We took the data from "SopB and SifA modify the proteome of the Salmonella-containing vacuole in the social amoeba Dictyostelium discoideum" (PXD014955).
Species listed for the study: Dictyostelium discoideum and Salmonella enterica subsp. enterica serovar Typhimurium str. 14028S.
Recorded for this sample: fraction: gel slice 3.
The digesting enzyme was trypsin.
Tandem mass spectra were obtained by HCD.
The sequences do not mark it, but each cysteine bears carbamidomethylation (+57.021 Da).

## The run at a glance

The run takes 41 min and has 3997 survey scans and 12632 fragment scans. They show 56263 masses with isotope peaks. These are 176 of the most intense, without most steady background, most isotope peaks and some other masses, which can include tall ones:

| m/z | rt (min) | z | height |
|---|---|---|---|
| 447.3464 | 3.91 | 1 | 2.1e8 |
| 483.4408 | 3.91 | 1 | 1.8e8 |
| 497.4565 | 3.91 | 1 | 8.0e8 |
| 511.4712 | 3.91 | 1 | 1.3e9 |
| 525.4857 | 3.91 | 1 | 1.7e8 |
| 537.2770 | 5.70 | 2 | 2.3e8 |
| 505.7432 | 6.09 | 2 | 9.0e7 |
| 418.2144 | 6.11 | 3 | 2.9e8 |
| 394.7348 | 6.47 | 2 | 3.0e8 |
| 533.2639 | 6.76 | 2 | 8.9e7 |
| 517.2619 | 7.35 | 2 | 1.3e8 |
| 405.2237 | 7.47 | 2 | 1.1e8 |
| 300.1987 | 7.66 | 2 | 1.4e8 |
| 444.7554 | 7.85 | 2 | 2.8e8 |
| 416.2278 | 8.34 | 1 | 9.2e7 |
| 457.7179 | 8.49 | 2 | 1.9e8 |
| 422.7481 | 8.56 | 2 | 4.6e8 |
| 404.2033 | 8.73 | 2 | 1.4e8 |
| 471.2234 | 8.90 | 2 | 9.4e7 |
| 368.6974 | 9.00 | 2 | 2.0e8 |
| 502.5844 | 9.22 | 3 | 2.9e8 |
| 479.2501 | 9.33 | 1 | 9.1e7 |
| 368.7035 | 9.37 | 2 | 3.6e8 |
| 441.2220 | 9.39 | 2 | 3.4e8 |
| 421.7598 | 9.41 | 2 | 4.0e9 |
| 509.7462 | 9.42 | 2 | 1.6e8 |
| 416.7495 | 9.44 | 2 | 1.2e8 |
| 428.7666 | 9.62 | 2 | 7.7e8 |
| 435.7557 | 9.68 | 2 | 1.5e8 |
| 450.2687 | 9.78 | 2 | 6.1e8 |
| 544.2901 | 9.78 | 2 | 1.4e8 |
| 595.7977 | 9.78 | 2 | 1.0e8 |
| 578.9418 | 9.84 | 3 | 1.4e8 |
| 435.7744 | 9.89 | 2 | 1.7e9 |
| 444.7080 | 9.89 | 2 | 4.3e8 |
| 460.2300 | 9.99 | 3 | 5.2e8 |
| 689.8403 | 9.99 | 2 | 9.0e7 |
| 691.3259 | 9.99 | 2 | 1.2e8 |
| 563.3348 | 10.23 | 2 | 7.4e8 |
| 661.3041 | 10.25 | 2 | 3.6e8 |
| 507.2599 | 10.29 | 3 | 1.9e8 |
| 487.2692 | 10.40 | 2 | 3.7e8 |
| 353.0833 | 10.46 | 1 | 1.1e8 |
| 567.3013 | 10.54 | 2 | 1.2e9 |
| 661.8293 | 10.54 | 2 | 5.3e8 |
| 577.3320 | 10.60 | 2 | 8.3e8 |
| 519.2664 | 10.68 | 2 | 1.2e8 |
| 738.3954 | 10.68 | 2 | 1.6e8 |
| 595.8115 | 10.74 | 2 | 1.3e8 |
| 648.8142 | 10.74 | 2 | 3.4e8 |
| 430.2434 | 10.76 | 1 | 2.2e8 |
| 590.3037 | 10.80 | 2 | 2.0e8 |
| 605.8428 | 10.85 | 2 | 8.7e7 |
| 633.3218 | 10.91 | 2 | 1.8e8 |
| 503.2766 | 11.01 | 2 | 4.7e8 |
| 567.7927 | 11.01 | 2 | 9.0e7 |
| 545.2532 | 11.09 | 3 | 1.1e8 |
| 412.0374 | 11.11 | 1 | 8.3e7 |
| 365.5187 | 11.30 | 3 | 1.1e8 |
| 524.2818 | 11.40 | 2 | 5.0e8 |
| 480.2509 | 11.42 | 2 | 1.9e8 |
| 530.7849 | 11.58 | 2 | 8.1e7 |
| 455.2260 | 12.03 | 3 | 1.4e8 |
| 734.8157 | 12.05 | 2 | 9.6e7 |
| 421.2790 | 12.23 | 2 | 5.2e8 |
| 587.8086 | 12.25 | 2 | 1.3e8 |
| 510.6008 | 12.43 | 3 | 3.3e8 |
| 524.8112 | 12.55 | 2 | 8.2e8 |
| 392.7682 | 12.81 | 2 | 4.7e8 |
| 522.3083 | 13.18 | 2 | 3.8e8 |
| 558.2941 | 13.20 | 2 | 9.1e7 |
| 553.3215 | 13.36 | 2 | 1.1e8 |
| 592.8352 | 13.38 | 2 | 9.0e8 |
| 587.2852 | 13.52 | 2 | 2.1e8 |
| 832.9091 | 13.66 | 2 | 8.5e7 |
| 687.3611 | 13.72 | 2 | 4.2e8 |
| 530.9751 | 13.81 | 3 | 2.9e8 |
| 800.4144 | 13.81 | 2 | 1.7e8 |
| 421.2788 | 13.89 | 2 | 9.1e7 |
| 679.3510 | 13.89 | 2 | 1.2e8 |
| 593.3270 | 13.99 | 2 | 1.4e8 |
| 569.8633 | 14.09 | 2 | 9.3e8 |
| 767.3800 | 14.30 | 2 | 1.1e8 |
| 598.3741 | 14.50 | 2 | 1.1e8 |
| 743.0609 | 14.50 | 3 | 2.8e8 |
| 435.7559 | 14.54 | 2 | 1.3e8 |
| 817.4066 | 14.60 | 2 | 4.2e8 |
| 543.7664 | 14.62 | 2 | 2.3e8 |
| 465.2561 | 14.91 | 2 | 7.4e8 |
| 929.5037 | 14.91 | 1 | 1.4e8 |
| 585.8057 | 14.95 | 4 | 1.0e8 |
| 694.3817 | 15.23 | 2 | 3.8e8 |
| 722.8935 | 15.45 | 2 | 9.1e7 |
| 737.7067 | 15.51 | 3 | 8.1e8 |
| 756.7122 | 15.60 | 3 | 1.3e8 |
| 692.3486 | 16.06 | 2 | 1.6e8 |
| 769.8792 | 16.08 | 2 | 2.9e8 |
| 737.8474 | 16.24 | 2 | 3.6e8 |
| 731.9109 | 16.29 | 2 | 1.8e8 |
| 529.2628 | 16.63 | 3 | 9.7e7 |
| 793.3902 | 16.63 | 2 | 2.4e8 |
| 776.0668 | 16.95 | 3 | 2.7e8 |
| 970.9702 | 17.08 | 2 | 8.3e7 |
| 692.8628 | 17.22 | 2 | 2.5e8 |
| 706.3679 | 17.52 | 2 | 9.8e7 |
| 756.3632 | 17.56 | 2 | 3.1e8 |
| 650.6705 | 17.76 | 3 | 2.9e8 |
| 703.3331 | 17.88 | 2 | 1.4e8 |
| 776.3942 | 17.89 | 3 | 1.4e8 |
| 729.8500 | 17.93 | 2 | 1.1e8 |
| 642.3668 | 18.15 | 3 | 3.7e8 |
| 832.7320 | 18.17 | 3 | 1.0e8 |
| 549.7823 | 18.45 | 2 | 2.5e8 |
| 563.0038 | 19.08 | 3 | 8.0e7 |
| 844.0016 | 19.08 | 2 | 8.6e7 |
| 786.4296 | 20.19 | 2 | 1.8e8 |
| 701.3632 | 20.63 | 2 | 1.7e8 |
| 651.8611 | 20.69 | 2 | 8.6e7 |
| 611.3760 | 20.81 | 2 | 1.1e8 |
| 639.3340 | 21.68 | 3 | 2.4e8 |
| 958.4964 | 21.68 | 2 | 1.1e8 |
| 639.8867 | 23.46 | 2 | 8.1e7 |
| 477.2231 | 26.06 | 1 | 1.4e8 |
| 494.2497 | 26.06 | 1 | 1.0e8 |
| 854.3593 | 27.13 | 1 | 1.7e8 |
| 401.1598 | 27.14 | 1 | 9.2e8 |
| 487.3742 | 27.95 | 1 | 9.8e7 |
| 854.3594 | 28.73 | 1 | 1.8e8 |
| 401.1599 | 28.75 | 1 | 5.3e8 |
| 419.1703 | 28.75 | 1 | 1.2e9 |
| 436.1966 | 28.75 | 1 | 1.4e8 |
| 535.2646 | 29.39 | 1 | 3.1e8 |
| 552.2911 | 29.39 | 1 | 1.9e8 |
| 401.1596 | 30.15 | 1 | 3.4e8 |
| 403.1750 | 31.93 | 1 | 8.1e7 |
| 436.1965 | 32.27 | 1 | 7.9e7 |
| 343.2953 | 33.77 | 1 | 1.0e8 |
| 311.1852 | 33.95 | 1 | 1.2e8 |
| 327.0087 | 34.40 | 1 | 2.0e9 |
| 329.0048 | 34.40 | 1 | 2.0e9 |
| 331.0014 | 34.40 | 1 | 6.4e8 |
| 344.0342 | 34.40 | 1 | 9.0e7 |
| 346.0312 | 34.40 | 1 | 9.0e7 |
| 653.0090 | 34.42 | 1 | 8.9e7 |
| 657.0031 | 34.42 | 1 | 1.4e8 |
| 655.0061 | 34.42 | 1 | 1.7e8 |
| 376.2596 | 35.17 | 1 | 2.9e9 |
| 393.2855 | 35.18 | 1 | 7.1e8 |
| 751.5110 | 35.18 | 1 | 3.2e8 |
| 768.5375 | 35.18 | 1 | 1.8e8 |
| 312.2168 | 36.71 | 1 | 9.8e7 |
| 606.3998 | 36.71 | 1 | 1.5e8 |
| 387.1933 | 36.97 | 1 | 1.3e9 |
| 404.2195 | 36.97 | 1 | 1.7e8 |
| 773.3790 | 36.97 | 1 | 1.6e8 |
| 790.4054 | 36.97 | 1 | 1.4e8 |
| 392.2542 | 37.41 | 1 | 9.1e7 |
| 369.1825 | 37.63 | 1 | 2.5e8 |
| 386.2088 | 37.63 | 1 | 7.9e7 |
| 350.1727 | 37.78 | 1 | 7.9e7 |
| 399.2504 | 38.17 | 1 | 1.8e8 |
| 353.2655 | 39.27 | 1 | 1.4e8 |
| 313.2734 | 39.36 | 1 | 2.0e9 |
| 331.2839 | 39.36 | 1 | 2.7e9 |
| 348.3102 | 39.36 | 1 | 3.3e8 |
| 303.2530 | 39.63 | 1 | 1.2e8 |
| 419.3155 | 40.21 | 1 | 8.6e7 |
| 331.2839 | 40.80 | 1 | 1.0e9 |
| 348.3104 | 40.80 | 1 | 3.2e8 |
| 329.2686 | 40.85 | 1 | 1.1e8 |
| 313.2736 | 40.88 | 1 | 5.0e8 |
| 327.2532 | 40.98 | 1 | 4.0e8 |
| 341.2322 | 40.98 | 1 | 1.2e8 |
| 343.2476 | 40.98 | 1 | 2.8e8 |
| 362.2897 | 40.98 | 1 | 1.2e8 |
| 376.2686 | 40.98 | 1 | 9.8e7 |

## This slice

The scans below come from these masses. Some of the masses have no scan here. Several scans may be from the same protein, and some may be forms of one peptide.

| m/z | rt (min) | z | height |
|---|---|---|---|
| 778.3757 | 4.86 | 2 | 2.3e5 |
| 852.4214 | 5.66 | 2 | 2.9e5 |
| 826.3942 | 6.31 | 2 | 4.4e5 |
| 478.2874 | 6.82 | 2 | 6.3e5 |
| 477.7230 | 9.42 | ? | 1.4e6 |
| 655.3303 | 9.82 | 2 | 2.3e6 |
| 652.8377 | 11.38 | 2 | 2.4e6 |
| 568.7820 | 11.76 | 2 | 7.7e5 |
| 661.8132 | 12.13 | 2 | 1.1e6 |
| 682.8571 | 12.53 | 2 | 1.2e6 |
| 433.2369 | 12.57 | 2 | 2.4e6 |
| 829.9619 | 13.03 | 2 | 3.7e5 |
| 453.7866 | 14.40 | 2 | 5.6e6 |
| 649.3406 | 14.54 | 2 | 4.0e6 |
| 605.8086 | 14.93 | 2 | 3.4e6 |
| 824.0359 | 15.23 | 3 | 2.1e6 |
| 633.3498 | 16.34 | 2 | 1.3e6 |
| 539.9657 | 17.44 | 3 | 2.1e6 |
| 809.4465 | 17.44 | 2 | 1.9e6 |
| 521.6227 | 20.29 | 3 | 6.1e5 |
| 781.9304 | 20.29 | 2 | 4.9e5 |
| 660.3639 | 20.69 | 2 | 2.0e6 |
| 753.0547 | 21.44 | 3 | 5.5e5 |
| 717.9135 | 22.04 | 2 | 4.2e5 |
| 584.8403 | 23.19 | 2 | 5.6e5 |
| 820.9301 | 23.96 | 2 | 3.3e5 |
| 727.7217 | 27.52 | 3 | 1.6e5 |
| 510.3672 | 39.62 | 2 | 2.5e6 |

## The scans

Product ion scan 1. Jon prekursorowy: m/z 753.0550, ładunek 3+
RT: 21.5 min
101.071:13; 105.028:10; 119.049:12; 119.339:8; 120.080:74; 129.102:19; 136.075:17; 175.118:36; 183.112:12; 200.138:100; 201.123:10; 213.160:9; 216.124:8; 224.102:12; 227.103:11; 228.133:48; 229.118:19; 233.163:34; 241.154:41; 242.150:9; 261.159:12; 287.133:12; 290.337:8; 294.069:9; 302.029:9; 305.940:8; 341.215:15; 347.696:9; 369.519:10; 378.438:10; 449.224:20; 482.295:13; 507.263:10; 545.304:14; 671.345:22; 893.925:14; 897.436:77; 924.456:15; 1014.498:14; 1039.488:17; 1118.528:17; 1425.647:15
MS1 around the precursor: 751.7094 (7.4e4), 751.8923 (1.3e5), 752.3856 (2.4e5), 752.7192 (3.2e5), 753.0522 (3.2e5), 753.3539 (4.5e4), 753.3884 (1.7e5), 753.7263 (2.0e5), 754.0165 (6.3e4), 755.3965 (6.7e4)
Identified fragments: 175.12 is y1 +R, 545.30 is y4 +EQL, 924.46 is y7 +QHN, 1039.49 is y8 +D, 1425.65 is y12, 893.93 is y15^2+ +TFL, 1014.50 is y17^2+ +LQ, 228.13 is b2 +NL, 341.22 is b3 +L, 200.14 is a2, 183.11 is internal SL-H2O, 201.12 is internal SL, 229.12 is internal LD, 233.16 is internal FL-CO, 242.15 is internal LQ, 261.16 is internal FL, 101.07 is imm Q, 120.08 is imm F
Candidates, best first:
- NLLQTFLDASLDQHNEQLR via the M+2 peak [90%]
Source protein: Uncharacterized protein DDB_G0280205 (DDB_G0280205, Q54VQ0)

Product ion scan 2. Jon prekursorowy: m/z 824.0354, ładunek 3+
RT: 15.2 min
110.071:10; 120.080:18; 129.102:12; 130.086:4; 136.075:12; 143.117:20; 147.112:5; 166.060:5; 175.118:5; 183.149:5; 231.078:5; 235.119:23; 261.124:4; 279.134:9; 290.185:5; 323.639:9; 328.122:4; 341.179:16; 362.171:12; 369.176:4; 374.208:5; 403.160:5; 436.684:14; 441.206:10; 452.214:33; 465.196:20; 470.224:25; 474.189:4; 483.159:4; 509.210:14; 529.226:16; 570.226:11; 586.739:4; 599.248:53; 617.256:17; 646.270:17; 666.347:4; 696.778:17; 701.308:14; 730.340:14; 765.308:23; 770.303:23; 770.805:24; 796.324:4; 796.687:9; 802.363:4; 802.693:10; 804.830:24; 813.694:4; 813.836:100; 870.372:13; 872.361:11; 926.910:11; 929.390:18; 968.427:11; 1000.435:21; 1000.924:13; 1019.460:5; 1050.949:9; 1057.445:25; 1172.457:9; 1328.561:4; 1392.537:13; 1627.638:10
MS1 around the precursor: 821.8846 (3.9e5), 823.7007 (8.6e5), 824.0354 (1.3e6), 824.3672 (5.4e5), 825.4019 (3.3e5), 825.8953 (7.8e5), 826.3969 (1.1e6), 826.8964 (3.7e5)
Identified fragments: none made
Candidates, best first: no reliable match

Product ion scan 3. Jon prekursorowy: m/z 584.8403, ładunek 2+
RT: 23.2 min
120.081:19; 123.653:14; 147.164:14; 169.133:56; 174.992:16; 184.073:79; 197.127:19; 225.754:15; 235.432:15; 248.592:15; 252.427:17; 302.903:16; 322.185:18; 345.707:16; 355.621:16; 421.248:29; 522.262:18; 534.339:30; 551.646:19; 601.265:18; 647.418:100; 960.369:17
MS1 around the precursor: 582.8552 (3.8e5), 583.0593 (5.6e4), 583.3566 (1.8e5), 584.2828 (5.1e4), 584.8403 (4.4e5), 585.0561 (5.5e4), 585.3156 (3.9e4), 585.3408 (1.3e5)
Identified fragments: 322.19 is y2 +FR, 421.25 is y3 +V, 534.34 is y4 +I, 647.42 is y5 +I, 522.26 is b5, 120.08 is imm F
Candidates, best first:
- (pyro)-QDVPVIIVFR [90%]
Source protein: DNA-directed RNA polymerase II subunit rpb2 (polr2b, Q54J75)

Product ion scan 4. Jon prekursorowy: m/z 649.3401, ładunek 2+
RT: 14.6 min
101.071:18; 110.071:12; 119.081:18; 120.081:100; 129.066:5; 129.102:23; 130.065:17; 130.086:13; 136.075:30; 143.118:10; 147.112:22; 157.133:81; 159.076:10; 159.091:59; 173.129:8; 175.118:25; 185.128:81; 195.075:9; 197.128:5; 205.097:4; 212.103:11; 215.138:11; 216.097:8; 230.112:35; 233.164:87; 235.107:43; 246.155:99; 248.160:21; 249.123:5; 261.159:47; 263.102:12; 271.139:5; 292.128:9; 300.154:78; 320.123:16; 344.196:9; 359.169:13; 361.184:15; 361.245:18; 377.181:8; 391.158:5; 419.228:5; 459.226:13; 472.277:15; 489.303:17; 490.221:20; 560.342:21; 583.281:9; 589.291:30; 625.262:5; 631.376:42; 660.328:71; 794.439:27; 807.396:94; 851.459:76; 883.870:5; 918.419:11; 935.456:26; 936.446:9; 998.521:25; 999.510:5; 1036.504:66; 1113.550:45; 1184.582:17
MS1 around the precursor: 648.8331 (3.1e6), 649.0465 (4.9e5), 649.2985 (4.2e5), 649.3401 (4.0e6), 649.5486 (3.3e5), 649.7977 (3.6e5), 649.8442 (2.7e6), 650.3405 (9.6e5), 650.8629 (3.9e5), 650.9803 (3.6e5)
Identified fragments: 147.11 is y1 +K, 248.16 is y2 +T, 361.25 is y3 +L, 489.30 is y4 +Q, 560.34 is y5 +A, 631.38 is y6 +A, 794.44 is y7 +Y, 851.46 is y8 +G, 998.52 is y9 +F, 1113.55 is y10 +D, 1184.58 is y11 +A, 185.13 is b2 +LA, 300.15 is b3 +D, 129.10 is y1-H2O, 130.09 is y1-NH3, 472.28 is y4-NH3, 157.13 is a2, 197.13 is internal LT-H2O, 205.10 is internal FG, 215.14 is internal LT, 235.11 is internal YA, 263.10 is internal DF, 271.14 is internal AAQ, 292.13 is internal GYA, 320.12 is internal DFG, 391.16 is internal ADFG, 101.07 is imm Q, 120.08 is imm F, 136.08 is imm Y
Candidates, best first:
- LADFGYAAQLTK [99%]
Source protein: Serine/threonine-protein kinase pakB (pakB, Q869N2)

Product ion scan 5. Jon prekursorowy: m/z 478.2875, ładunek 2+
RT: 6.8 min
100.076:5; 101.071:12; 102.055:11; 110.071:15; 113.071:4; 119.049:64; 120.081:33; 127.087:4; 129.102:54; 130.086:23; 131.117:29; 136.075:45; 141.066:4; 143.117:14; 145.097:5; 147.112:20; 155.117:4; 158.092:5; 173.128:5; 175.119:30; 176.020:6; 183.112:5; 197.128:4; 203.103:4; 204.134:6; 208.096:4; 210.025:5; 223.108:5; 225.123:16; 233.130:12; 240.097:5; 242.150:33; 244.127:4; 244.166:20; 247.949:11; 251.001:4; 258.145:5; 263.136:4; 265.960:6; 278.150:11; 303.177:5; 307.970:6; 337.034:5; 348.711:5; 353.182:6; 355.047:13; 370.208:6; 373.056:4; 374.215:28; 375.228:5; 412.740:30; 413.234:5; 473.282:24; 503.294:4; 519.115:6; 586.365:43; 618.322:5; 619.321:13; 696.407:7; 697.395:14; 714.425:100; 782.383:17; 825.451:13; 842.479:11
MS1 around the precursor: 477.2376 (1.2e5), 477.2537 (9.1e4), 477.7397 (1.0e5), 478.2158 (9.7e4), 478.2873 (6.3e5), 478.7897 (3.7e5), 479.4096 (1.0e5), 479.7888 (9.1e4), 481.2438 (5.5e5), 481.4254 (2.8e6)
Identified fragments: 175.12 is y1 +R, 303.18 is y2 +Q, 374.22 is y3 +A, 473.28 is y4 +V, 586.37 is y5 +L, 714.43 is y6 +Q, 842.48 is y7 +Q, 242.15 is b2 +IQ, 370.21 is b3 +Q, 158.09 is y1-NH3, 697.40 is y6-NH3, 825.45 is y7-NH3, 413.23 is y7-NH3^2+, 225.12 is b2-NH3, 353.18 is b3-NH3, 101.07 is imm Q
Candidates, best first:
- IQQLVAQR [99%]
Source protein: ribonuclease Z (DDB_G0277337, B0G112)

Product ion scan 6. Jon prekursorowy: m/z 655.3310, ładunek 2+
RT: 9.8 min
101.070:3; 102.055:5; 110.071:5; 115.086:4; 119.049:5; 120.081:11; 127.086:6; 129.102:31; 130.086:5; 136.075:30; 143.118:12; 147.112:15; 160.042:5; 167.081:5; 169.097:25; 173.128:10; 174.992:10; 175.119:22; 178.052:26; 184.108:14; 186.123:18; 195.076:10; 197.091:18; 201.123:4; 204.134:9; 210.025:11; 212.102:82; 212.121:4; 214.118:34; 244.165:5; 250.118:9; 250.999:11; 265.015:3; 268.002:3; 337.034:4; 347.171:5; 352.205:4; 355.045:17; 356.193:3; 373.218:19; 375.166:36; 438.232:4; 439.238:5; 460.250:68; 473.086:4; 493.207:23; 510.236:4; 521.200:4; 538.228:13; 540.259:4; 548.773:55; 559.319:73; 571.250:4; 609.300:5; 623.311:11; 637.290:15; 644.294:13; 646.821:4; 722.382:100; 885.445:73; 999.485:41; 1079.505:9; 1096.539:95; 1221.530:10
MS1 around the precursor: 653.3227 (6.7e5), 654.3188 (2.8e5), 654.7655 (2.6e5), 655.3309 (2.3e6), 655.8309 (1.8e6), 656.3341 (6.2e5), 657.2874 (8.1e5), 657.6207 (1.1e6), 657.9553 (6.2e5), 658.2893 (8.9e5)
Identified fragments: 175.12 is y1 +R, 373.22 is y3 +PT, 460.25 is y4 +S, 559.32 is y5 +V, 722.38 is y6 +Y, 885.45 is y7 +Y, 999.49 is y8 +N, 1096.54 is y9 +P, 548.77 is y9^2+, 214.12 is b2 +VN, 356.19 is y3-NH3, 1079.51 is y9-NH3, 540.26 is y9-NH3^2+, 197.09 is b2-NH3, 571.25 is b5-NH3, 186.12 is a2, 646.82 is parent-NH3^2+, 184.11 is internal NP-CO, 212.10 is internal NP, 375.17 is internal PNY, 538.23 is internal PNYY, 136.08 is imm Y
Candidates, best first:
- VNPNYYVSPTR [99%]
Source protein: RRM domain-containing protein (DDB_G0270156, Q55C97)

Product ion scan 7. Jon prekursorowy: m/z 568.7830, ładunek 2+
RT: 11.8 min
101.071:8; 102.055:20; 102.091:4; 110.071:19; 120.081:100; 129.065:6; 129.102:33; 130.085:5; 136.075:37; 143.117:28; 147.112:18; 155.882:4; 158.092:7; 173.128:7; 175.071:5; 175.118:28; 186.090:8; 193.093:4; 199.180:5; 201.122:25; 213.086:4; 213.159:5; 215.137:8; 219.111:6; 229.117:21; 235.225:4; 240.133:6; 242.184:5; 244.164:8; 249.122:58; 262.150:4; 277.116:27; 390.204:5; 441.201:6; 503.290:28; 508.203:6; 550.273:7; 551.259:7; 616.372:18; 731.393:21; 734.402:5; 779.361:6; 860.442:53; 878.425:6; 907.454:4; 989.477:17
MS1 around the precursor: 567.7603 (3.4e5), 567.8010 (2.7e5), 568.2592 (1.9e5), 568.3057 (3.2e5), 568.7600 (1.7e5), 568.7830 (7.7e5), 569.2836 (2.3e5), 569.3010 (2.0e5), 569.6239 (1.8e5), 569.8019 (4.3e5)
Identified fragments: 175.12 is y1 +R, 262.15 is y2 +S, 390.20 is y3 +Q, 503.29 is y4 +L, 616.37 is y5 +I, 731.39 is y6 +D, 860.44 is y7 +E, 989.48 is y8 +E, 277.12 is b2 +FE, 158.09 is y1-NH3, 249.12 is a2, 201.12 is internal DI-CO, 229.12 is internal DI, 101.07 is imm Q, 102.06 is imm E, 120.08 is imm F
Candidates, best first:
- FEEDILQSR [99%]
Source protein: Phospholipid/glycerol acyltransferase domain-containing protein (DDB_G0289081, Q54I12)

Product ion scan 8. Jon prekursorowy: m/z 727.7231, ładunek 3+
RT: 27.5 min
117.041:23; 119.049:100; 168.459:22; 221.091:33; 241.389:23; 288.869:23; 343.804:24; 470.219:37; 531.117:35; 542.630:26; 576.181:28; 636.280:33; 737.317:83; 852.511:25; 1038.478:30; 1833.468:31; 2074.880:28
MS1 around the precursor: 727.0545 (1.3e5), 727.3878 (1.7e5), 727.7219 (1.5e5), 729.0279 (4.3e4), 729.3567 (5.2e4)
Identified fragments: 636.28 is y6, 737.32 is y7 +T, 1038.48 is y10 +STL, 221.09 is b2 +YG
Candidates, best first:
- YGVPSALLQVLSTLTGSEDTK via the M+2 peak [60%]
- none of these [40%]
Source protein: Phospholipid/glycerol acyltransferase domain-containing protein (DDB_G0289081, Q54I12), if the peptide is right

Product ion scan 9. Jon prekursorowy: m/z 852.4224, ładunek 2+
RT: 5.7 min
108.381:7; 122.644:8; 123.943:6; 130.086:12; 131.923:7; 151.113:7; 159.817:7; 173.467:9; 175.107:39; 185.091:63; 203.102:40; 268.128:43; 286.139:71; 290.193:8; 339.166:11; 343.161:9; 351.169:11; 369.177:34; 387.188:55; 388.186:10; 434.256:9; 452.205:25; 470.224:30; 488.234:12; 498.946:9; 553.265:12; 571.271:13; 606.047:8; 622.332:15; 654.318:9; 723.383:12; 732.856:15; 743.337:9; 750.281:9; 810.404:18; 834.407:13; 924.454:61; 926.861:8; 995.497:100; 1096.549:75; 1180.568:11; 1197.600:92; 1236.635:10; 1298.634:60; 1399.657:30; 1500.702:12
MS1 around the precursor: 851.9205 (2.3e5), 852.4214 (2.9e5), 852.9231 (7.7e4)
Identified fragments: 434.26 is y4, 622.33 is y6 +ST, 723.38 is y7 +T, 810.40 is y8 +S, 924.45 is y9 +N, 995.50 is y10 +A, 1096.55 is y11 +T, 1197.60 is y12 +T, 1298.63 is y13 +T, 1399.66 is y14 +T, 1500.70 is y15 +T, 203.10 is b2 +TT, 130.09 is y1-NH3, 1180.57 is y12-NH3, 185.09 is b2-H2O, 286.14 is b3-H2O, 387.19 is b4-H2O, 488.23 is b5-H2O, 175.11 is a2
Candidates, best first:
- TTTTTTTANSTSTSSIK via the M+1 peak [99%]
Source protein: Uncharacterized protein DDB_G0280205 (DDB_G0280205, Q54VQ0)

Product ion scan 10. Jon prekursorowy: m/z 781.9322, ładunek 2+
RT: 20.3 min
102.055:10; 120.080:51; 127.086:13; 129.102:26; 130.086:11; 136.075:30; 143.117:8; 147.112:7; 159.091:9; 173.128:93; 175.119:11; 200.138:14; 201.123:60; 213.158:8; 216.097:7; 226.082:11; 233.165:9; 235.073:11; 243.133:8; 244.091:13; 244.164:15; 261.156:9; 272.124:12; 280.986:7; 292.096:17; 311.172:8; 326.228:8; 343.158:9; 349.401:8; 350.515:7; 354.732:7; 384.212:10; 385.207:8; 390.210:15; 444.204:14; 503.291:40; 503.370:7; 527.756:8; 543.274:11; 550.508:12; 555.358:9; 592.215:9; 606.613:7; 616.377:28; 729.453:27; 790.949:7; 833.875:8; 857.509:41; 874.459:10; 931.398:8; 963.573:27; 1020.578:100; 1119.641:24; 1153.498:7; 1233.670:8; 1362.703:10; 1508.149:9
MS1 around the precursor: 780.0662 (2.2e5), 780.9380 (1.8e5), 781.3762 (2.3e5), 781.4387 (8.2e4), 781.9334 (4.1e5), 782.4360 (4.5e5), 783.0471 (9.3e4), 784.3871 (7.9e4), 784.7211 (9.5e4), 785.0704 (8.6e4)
Identified fragments: 175.12 is y1 +R, 390.21 is y3 +TN, 503.29 is y4 +L, 616.38 is y5 +L, 729.45 is y6 +L, 857.51 is y7 +Q, 1020.58 is y8 +Y, 1119.64 is y9 +V, 1233.67 is y10 +N, 1362.70 is y11 +E, 201.12 is b2 +SI, 444.20 is b4 +EN, 543.27 is b5 +V, 173.13 is a2, 216.10 is internal TN, 226.08 is internal EN-H2O, 243.13 is internal IE, 244.09 is internal EN, 343.16 is internal ENV, 102.06 is imm E, 136.08 is imm Y
Candidates, best first:
- SIENVYQLLLTNR [99%]
Source protein: Kelch repeat-containing protein (DDB_G0279093, Q54XA6)

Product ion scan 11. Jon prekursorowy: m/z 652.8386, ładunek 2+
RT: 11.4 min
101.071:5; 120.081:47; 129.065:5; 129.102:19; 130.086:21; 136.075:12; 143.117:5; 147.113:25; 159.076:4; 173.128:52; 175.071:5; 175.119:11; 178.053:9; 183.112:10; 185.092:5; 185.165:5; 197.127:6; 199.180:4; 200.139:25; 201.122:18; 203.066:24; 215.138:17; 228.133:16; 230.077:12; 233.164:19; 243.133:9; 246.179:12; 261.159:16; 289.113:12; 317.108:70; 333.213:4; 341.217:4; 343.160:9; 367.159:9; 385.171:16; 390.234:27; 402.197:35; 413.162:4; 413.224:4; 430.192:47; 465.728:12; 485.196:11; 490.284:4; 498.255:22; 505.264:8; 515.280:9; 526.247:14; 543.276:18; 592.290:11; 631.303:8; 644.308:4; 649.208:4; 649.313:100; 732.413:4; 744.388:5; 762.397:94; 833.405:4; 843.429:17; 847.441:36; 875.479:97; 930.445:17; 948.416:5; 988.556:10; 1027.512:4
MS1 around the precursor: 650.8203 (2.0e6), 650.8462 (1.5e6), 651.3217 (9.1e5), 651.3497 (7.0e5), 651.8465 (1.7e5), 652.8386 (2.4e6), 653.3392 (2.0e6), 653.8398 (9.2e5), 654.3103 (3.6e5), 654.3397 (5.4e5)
Identified fragments: 147.11 is y1 +K, 246.18 is y2 +V, 333.21 is y3 +S, 390.23 is y4 +G, 505.26 is y5 +D, 592.29 is y6 +S, 649.31 is y7 +G, 762.40 is y8 +L, 875.48 is y9 +L, 988.56 is y10 +I, 203.07 is b2 +SD, 317.11 is b3 +N, 430.19 is b4 +I, 543.28 is b5 +L, 129.10 is y1-H2O, 130.09 is y1-NH3, 631.30 is y7-H2O, 744.39 is y8-H2O, 413.16 is b4-NH3, 526.25 is b5-NH3, 175.07 is a2, 289.11 is a3, 402.20 is a4, 515.28 is a5, 200.14 is internal NI-CO, 228.13 is internal NI, 230.08 is internal DN, 341.22 is internal NIL, 343.16 is internal DNI
Candidates, best first:
- SDNILLGSDGSVK [99%]
Source protein: Serine/threonine-protein kinase pakB (pakB, Q869N2)

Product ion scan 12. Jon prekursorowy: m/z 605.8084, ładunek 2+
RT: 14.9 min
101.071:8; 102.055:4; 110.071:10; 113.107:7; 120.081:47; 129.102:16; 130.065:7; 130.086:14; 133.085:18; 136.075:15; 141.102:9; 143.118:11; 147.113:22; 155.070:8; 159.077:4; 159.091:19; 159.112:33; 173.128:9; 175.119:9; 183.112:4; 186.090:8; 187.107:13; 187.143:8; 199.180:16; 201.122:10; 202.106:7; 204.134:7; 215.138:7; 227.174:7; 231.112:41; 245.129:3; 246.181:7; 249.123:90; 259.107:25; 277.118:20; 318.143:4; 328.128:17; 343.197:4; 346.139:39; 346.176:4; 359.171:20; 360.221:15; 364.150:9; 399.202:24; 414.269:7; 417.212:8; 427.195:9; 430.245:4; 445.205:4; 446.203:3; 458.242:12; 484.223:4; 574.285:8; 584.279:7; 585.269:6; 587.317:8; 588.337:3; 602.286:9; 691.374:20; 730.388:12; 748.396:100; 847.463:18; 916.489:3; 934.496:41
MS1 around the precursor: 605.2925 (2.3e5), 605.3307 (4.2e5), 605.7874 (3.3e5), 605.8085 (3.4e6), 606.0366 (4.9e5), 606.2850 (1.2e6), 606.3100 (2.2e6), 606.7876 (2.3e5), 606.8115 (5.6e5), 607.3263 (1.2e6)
Identified fragments: 147.11 is y1 +K, 246.18 is y2 +V, 360.22 is y3 +N, 691.37 is y6 +SPF, 748.40 is y7 +G, 847.46 is y8 +V, 934.50 is y9 +S, 277.12 is b2 +EF, 364.15 is b3 +S, 129.10 is y1-H2O, 130.09 is y1-NH3, 343.20 is y3-NH3, 587.32 is y5-NH3, 730.39 is y7-H2O, 916.49 is y9-H2O, 259.11 is b2-H2O, 346.14 is b3-H2O, 445.21 is b4-H2O, 102.06 is a1, 249.12 is a2, 159.11 is internal SV-CO, 187.11 is internal SV, 245.13 is internal PF, 359.17 is internal PFN, 446.20 is internal SPFN, 458.24 is internal PFNV, 120.08 is imm F
Candidates, best first:
- EFSVGSPFNVK [99%]
Source protein: Serine/threonine-protein kinase pakB (pakB, Q869N2)

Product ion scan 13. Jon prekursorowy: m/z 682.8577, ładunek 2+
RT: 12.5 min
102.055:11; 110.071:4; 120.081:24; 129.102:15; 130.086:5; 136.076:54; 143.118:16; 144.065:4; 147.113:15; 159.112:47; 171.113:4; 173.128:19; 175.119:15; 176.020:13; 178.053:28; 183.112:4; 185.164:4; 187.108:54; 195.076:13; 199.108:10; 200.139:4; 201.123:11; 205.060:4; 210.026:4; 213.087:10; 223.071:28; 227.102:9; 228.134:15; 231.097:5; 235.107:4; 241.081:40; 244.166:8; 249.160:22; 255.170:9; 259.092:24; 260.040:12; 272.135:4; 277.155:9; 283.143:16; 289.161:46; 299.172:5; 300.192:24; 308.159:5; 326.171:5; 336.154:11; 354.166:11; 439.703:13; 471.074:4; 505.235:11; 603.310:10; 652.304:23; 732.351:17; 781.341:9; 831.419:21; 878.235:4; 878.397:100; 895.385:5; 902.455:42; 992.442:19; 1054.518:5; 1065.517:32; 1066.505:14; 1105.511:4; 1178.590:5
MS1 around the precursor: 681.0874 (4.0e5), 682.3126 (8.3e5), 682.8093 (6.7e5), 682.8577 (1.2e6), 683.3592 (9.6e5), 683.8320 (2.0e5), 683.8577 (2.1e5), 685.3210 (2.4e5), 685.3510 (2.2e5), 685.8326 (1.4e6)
Identified fragments: 147.11 is y1 +K, 603.31 is y5, 732.35 is y6 +E, 831.42 is y7 +V, 902.46 is y8 +A, 1065.52 is y9 +Y, 1178.59 is y10 +L, 187.11 is b2 +SV, 300.19 is b3 +L, 1105.51 is b10, 129.10 is y1-H2O, 130.09 is y1-NH3, 159.11 is a2, 102.06 is imm E, 136.08 is imm Y
Candidates, best first:
- SVLYAVENDNLK [99%]
Source protein: RRM domain-containing protein (DDB_G0270156, Q55C97)

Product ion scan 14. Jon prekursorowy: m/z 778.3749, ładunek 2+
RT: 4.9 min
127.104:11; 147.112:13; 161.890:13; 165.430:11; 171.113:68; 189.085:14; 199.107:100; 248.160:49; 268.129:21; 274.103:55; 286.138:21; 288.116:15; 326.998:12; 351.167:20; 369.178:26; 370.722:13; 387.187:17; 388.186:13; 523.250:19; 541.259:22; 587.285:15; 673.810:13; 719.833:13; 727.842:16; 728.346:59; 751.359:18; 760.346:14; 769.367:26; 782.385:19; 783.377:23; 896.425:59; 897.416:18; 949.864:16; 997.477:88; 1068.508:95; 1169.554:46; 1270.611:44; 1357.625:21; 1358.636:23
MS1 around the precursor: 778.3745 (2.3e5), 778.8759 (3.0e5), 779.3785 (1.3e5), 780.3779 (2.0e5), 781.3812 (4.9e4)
Identified fragments: 147.11 is y1 +K, 248.16 is y2 +T, 782.39 is y8, 896.43 is y9 +N, 997.48 is y10 +T, 1068.51 is y11 +A, 1169.55 is y12 +T, 1270.61 is y13 +T, 1357.63 is y14 +S, 727.84 is y15^2+ +P, 199.11 is b2 +TP, 286.14 is b3 +S, 387.19 is b4 +T, 268.13 is b3-H2O, 369.18 is b4-H2O, 541.26 is b6-H2O, 171.11 is a2, 769.37 is parent-H2O^2+, 189.09 is internal ST, 1358.64 is y14 iso1
Candidates, best first:
- TPSTTATNSTTSSATK [99%]
Source protein: Uncharacterized protein DDB_G0280205 (DDB_G0280205, Q54VQ0)

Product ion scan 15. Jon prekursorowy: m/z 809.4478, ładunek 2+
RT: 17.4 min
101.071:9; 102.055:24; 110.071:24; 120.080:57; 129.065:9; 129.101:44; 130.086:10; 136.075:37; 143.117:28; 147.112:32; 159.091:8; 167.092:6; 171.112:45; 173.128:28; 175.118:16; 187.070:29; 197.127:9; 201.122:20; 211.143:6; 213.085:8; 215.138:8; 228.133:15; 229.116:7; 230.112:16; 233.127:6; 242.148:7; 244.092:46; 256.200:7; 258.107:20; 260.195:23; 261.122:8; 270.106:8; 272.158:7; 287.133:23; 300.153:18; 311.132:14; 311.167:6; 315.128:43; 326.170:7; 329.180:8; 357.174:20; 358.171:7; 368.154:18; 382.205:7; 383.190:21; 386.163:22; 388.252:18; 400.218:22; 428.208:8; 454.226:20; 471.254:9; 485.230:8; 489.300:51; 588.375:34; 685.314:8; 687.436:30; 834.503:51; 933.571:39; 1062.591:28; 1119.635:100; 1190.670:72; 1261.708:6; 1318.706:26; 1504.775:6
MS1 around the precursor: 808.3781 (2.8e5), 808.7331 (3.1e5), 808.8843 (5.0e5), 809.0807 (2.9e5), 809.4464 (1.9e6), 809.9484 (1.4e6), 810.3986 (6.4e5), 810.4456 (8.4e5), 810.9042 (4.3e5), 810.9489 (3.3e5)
Identified fragments: 147.11 is y1 +K, 260.20 is y2 +L, 388.25 is y3 +Q, 489.30 is y4 +T, 687.44 is y6 +VV, 834.50 is y7 +F, 933.57 is y8 +V, 1119.64 is y10 +GE, 1190.67 is y11 +A, 1261.71 is y12 +A, 171.11 is b2 +IG, 300.15 is b3 +E, 357.17 is b4 +G, 428.21 is b5 +A, 685.31 is b8 +AGE, 129.10 is y1-H2O, 130.09 is y1-NH3, 143.12 is a2, 272.16 is a3, 329.18 is a4, 400.22 is a5, 129.07 is internal GA, 173.13 is internal VT-CO, 187.07 is internal GE, 201.12 is internal VT, 229.12 is internal EV, 230.11 is internal TQ, 242.15 is internal QL, 244.09 is internal GEG, 258.11 is internal EGA, 315.13 is internal GEGA, 101.07 is imm Q, 102.06 is imm E, 120.08 is imm F
Candidates, best first:
- IGEGAAGEVFVVTQLK [99%]
Source protein: Serine/threonine-protein kinase pakB (pakB, Q869N2)

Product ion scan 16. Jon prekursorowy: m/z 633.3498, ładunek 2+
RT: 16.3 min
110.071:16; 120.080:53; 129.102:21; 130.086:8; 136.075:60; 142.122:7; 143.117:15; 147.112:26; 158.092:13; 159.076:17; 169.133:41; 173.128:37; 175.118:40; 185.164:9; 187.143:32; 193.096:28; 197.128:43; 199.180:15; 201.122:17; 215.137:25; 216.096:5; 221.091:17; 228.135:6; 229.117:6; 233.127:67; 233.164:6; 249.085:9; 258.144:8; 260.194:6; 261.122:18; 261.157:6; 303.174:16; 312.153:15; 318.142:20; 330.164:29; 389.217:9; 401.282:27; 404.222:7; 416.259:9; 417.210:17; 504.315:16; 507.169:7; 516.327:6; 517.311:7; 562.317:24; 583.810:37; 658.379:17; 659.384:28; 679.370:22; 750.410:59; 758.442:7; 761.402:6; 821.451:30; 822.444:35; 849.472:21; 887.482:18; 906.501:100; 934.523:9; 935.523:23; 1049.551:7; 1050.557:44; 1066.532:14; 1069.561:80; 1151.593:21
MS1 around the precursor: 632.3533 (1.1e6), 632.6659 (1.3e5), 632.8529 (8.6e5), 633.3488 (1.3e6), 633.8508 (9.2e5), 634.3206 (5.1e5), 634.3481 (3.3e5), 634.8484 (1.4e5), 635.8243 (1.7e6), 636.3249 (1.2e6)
Identified fragments: 175.12 is y1 +R, 401.28 is y3 +LI, 679.37 is y5 +YD, 750.41 is y6 +A, 849.47 is y7 +V, 906.50 is y8 +G, 1069.56 is y9 +Y, 583.81 is y10^2+ +P, 197.13 is b2 +VP, 417.21 is b4 +YG, 158.09 is y1-NH3, 169.13 is a2, 389.22 is a4, 228.14 is internal GVA, 318.14 is internal PYG, 136.08 is imm Y
Candidates, best first:
- VPYGVAYDLIR [99%]
Source protein: ribonuclease Z (DDB_G0277337, B0G112)

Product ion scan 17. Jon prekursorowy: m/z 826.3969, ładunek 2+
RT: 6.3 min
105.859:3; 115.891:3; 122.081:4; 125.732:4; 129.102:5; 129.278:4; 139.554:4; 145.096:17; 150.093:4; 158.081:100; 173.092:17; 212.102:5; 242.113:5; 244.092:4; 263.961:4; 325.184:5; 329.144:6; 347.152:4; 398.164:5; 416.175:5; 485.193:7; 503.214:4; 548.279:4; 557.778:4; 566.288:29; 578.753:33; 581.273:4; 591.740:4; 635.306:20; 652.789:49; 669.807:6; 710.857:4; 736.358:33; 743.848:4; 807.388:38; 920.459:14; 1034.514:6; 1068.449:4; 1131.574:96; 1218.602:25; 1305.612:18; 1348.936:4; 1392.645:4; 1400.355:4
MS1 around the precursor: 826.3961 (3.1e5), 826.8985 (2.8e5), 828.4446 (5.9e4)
Identified fragments: 548.28 is y5, 635.31 is y6 +S, 736.36 is y7 +T, 807.39 is y8 +A, 920.46 is y9 +L, 1034.51 is y10 +N, 1131.57 is y11 +P, 566.29 is y11^2+, 1218.60 is y12 +S, 1305.61 is y13 +S, 1392.65 is y14 +S, 173.09 is b2 +TA, 347.15 is b4 +SS, 557.78 is y11-NH3^2+, 242.11 is b3-H2O, 329.14 is b4-H2O, 416.18 is b5-H2O, 503.21 is b6-H2O, 145.10 is a2, 212.10 is internal PN, 325.18 is internal PNL
Candidates, best first:
- TASSSSPNLATSTQSGR [99%]
Source protein: Uncharacterized protein DDB_G0280205 (DDB_G0280205, Q54VQ0)

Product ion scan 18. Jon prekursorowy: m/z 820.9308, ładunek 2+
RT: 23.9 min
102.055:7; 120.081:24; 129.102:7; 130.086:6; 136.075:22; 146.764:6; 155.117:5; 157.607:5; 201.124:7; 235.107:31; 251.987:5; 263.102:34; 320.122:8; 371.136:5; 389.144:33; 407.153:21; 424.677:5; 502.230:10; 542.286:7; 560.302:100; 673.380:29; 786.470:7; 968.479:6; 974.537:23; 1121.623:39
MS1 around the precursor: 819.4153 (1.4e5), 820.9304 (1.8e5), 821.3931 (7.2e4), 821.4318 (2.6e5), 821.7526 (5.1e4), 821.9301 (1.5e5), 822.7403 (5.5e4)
Identified fragments: 560.30 is y6, 673.38 is y7 +L, 786.47 is y8 +L, 974.54 is y10 +ST, 1121.62 is y11 +F, 263.10 is b2 +DF, 320.12 is b3 +G, 407.15 is b4 +S, 968.48 is b9, 129.10 is y1-H2O, 130.09 is y1-NH3, 201.12 is y2-NH3, 542.29 is y6-H2O, 389.14 is b4-H2O, 502.23 is b5-H2O, 235.11 is a2, 120.08 is imm F
Candidates, best first:
- DFGSIFSTLLPGTSAK [99%]
Source protein: Structural maintenance of chromosomes protein 2 (smc2, Q54PK4)

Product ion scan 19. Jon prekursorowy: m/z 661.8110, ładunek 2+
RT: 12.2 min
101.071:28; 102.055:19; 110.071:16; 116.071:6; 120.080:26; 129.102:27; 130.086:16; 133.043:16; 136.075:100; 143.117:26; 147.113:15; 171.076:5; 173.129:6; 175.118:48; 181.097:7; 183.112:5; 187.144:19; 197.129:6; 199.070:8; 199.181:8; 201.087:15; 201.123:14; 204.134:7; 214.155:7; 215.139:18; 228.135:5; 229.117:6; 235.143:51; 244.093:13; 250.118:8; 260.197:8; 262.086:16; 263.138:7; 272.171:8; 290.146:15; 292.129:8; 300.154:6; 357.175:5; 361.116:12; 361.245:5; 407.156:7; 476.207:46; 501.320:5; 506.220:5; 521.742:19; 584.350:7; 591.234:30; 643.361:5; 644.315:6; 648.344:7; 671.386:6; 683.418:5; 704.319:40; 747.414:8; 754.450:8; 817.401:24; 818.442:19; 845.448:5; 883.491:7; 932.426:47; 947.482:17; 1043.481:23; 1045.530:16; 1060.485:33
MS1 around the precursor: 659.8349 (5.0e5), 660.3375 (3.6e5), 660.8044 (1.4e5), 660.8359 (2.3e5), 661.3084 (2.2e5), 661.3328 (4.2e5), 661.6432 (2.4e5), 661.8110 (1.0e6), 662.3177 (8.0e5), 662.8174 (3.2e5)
Identified fragments: 175.12 is y1 +R, 290.15 is y2 +D, 476.21 is y4 +GE, 591.23 is y5 +D, 704.32 is y6 +L, 817.40 is y7 +L, 932.43 is y8 +D, 1060.49 is y9 +Q, 263.14 is b2 +VY, 506.22 is b4 +QD, 521.74 is y9-H2O^2+, 235.14 is a2, 201.12 is internal DL-CO, 229.12 is internal DL, 244.09 is internal QD, 292.13 is internal YQ, 357.18 is internal QDL, 407.16 is internal YQD, 101.07 is imm Q, 102.06 is imm E, 136.08 is imm Y
Candidates, best first:
- VYQDLLDGEDR [90%]
Source protein: Phospholipid/glycerol acyltransferase domain-containing protein (DDB_G0289081, Q54I12)

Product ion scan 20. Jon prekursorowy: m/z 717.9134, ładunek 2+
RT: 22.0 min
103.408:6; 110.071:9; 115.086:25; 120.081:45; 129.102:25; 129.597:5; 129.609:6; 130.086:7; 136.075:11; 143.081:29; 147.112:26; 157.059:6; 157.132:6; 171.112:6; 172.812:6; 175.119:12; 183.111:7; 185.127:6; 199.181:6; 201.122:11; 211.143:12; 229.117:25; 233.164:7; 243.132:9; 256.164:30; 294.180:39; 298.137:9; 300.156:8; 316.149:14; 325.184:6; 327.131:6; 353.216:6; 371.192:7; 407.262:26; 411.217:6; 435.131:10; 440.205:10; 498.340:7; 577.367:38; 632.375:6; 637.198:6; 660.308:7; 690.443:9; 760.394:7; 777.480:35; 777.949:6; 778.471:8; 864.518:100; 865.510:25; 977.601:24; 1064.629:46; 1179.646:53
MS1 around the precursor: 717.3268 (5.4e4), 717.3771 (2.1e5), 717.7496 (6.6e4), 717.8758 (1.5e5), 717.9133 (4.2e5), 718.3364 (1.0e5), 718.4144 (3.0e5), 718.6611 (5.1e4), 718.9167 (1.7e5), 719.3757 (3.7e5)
Identified fragments: 147.11 is y1 +K, 294.18 is y2 +F, 407.26 is y3 +I, 577.37 is y5 +GL, 690.44 is y6 +I, 777.48 is y7 +S, 864.52 is y8 +S, 977.60 is y9 +L, 1064.63 is y10 +S, 1179.65 is y11 +D, 143.08 is b2 +AA, 256.16 is b3 +L, 371.19 is b4 +D, 129.10 is y1-H2O, 130.09 is y1-NH3, 440.21 is b5-H2O, 115.09 is a2, 157.13 is internal AL-CO, 171.11 is internal IG, 183.11 is internal SL-H2O, 185.13 is internal AL, 201.12 is internal SL, 229.12 is internal LD, 298.14 is internal LDS-H2O, 300.16 is internal ALD, 316.15 is internal LDS, 120.08 is imm F
Candidates, best first:
- AALDSLSSIGLIFK [99%]
Source protein: RapGAP/RanGAP domain-containing protein (DDB_G0284825, Q54P30)

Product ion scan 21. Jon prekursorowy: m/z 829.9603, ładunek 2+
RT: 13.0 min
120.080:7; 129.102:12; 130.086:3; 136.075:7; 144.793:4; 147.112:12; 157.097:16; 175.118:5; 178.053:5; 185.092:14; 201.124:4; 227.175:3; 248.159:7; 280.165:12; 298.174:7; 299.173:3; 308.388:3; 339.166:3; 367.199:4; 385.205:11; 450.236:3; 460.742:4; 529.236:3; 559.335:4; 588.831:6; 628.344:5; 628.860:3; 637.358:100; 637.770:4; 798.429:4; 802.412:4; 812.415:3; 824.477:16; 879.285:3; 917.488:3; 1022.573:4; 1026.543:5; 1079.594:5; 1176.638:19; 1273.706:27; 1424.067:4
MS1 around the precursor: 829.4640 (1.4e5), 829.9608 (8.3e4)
Identified fragments: 147.11 is y1 +K, 248.16 is y2 +T, 559.34 is y5 +PTL, 824.48 is y8 +PPA, 1022.57 is y10 +PT, 1079.59 is y11 +G, 1176.64 is y12 +P, 588.83 is y12^2+, 1273.71 is y13 +P, 637.36 is y13^2+, 185.09 is b2 +SP, 298.17 is b3 +I, 385.21 is b4 +S, 129.10 is y1-H2O, 130.09 is y1-NH3, 628.34 is y13-H2O^2+, 280.17 is b3-H2O, 367.20 is b4-H2O, 157.10 is a2, 201.12 is internal IS, 339.17 is internal SPPG
Candidates, best first:
- SPISPPGPTPPAPTLTK via the M+1 peak [99%]
Source protein: Uncharacterized protein DDB_G0280205 (DDB_G0280205, Q54VQ0)

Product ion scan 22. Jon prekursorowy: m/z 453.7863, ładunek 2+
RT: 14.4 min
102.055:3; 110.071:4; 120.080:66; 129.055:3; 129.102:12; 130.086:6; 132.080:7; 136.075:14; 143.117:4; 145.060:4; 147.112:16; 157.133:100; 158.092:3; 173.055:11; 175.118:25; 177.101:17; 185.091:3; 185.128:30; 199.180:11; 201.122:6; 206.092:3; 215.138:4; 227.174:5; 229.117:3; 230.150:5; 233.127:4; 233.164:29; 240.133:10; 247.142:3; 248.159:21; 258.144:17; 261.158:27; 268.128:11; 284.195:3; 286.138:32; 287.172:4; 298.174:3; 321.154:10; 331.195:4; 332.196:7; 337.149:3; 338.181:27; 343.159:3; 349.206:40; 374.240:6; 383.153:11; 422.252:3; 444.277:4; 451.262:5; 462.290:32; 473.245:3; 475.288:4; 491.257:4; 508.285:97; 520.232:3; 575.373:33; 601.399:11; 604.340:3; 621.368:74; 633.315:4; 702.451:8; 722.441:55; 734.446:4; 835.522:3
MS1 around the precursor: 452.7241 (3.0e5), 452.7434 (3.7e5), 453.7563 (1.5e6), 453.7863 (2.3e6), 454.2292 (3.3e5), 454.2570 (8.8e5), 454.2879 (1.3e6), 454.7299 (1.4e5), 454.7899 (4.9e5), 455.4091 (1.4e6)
Identified fragments: 147.11 is y1 +K, 248.16 is y2 +T, 349.21 is y3 +T, 462.29 is y4 +I, 575.37 is y5 +L, 722.44 is y6 +F, 835.52 is y7 +L, 185.13 is b2 +AL, 332.20 is b3 +F, 129.10 is y1-H2O, 130.09 is y1-NH3, 230.15 is y2-H2O, 331.20 is y3-H2O, 444.28 is y4-H2O, 157.13 is a2, 199.18 is internal LI-CO, 215.14 is internal IT, 227.17 is internal LI, 233.16 is internal LF-CO, 261.16 is internal LF, 374.24 is internal LFL, 475.29 is internal FLIT, 120.08 is imm F
Candidates, best first:
- ALFLITTK [99%]
Source protein: Serine/threonine-protein kinase pakB (pakB, Q869N2) (or a close relative)

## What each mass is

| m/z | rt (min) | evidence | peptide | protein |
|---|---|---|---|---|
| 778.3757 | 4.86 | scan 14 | TPSTTATNSTTSSATK | DDB_G0280205 |
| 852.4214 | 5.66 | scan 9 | TTTTTTTANSTSTSSIK via the M+1 peak | DDB_G0280205 |
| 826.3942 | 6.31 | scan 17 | TASSSSPNLATSTQSGR | DDB_G0280205 |
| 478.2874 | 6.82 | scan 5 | IQQLVAQR | ribonuclease Z (B0G112) |
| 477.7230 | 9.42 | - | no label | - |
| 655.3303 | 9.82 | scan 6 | VNPNYYVSPTR | RRM domain-containing protein (Q55C97) |
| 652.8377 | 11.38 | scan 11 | SDNILLGSDGSVK | pakB |
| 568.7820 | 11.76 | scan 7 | FEEDILQSR | Phospholipid/glycerol acyltransferase domain-containing protein (Q54I12) |
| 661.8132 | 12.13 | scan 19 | VYQDLLDGEDR | Phospholipid/glycerol acyltransferase domain-containing protein (Q54I12) |
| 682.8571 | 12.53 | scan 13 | SVLYAVENDNLK | RRM domain-containing protein (Q55C97) |
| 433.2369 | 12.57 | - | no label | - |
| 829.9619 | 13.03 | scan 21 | SPISPPGPTPPAPTLTK via the M+1 peak | DDB_G0280205 |
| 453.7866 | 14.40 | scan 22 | ALFLITTK | pakB (or a close relative) |
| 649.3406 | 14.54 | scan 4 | LADFGYAAQLTK | pakB |
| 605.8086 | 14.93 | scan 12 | EFSVGSPFNVK | pakB |
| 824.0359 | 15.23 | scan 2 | no label | - |
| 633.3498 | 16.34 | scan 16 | VPYGVAYDLIR | ribonuclease Z (B0G112) |
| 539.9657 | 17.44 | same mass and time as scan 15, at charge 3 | IGEGAAGEVFVVTQLK | pakB |
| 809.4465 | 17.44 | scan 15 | IGEGAAGEVFVVTQLK | pakB |
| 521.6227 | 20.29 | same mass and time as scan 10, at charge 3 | SIENVYQLLLTNR | Kelch repeat-containing protein (Q54XA6) |
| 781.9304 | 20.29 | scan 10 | SIENVYQLLLTNR | Kelch repeat-containing protein (Q54XA6) |
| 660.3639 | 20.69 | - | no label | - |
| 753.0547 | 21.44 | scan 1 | NLLQTFLDASLDQHNEQLR via the M+2 peak | DDB_G0280205 |
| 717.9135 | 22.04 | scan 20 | AALDSLSSIGLIFK | RapGAP/RanGAP domain-containing protein (Q54P30) |
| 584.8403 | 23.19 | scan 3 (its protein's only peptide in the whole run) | (pyro)-QDVPVIIVFR | polr2b (rests on one peptide) |
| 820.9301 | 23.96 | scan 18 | DFGSIFSTLLPGTSAK | smc2 |
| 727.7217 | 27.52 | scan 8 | YGVPSALLQVLSTLTGSEDTK via the M+2 peak (uncertain) | Phospholipid/glycerol acyltransferase domain-containing protein (Q54I12), if the peptide is right |
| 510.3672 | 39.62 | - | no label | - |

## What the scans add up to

- Scans 1, 9, 14, 17 and 21: 5 peptides of Uncharacterized protein DDB_G0280205 (DDB_G0280205, Q54VQ0). These scans cover residues 182-200, 461-477, 509-525, 612-627 and 650-666 of its 835 residues.
- Scans 4, 11, 12, 15 and 22: 5 peptides of Serine/threonine-protein kinase pakB (pakB, Q869N2). These scans cover residues 353-363, 576-591, 694-718 and 774-781 of its 852 residues. 1 of the peptides could also come from a close relative.
- Scans 5 and 16: 2 peptides of ribonuclease Z (DDB_G0277337, B0G112). These scans cover residues 218-225 and 734-744 of its 885 residues.
- Scans 6 and 13: 2 peptides of RRM domain-containing protein (DDB_G0270156, Q55C97). These scans cover residues 198-209 and 577-587 of its 900 residues.
- Scans 7 and 19: 2 peptides of Phospholipid/glycerol acyltransferase domain-containing protein (DDB_G0289081, Q54I12). These scans cover residues 52-60 and 417-427 of its 1279 residues. Scan 8 may belong here too.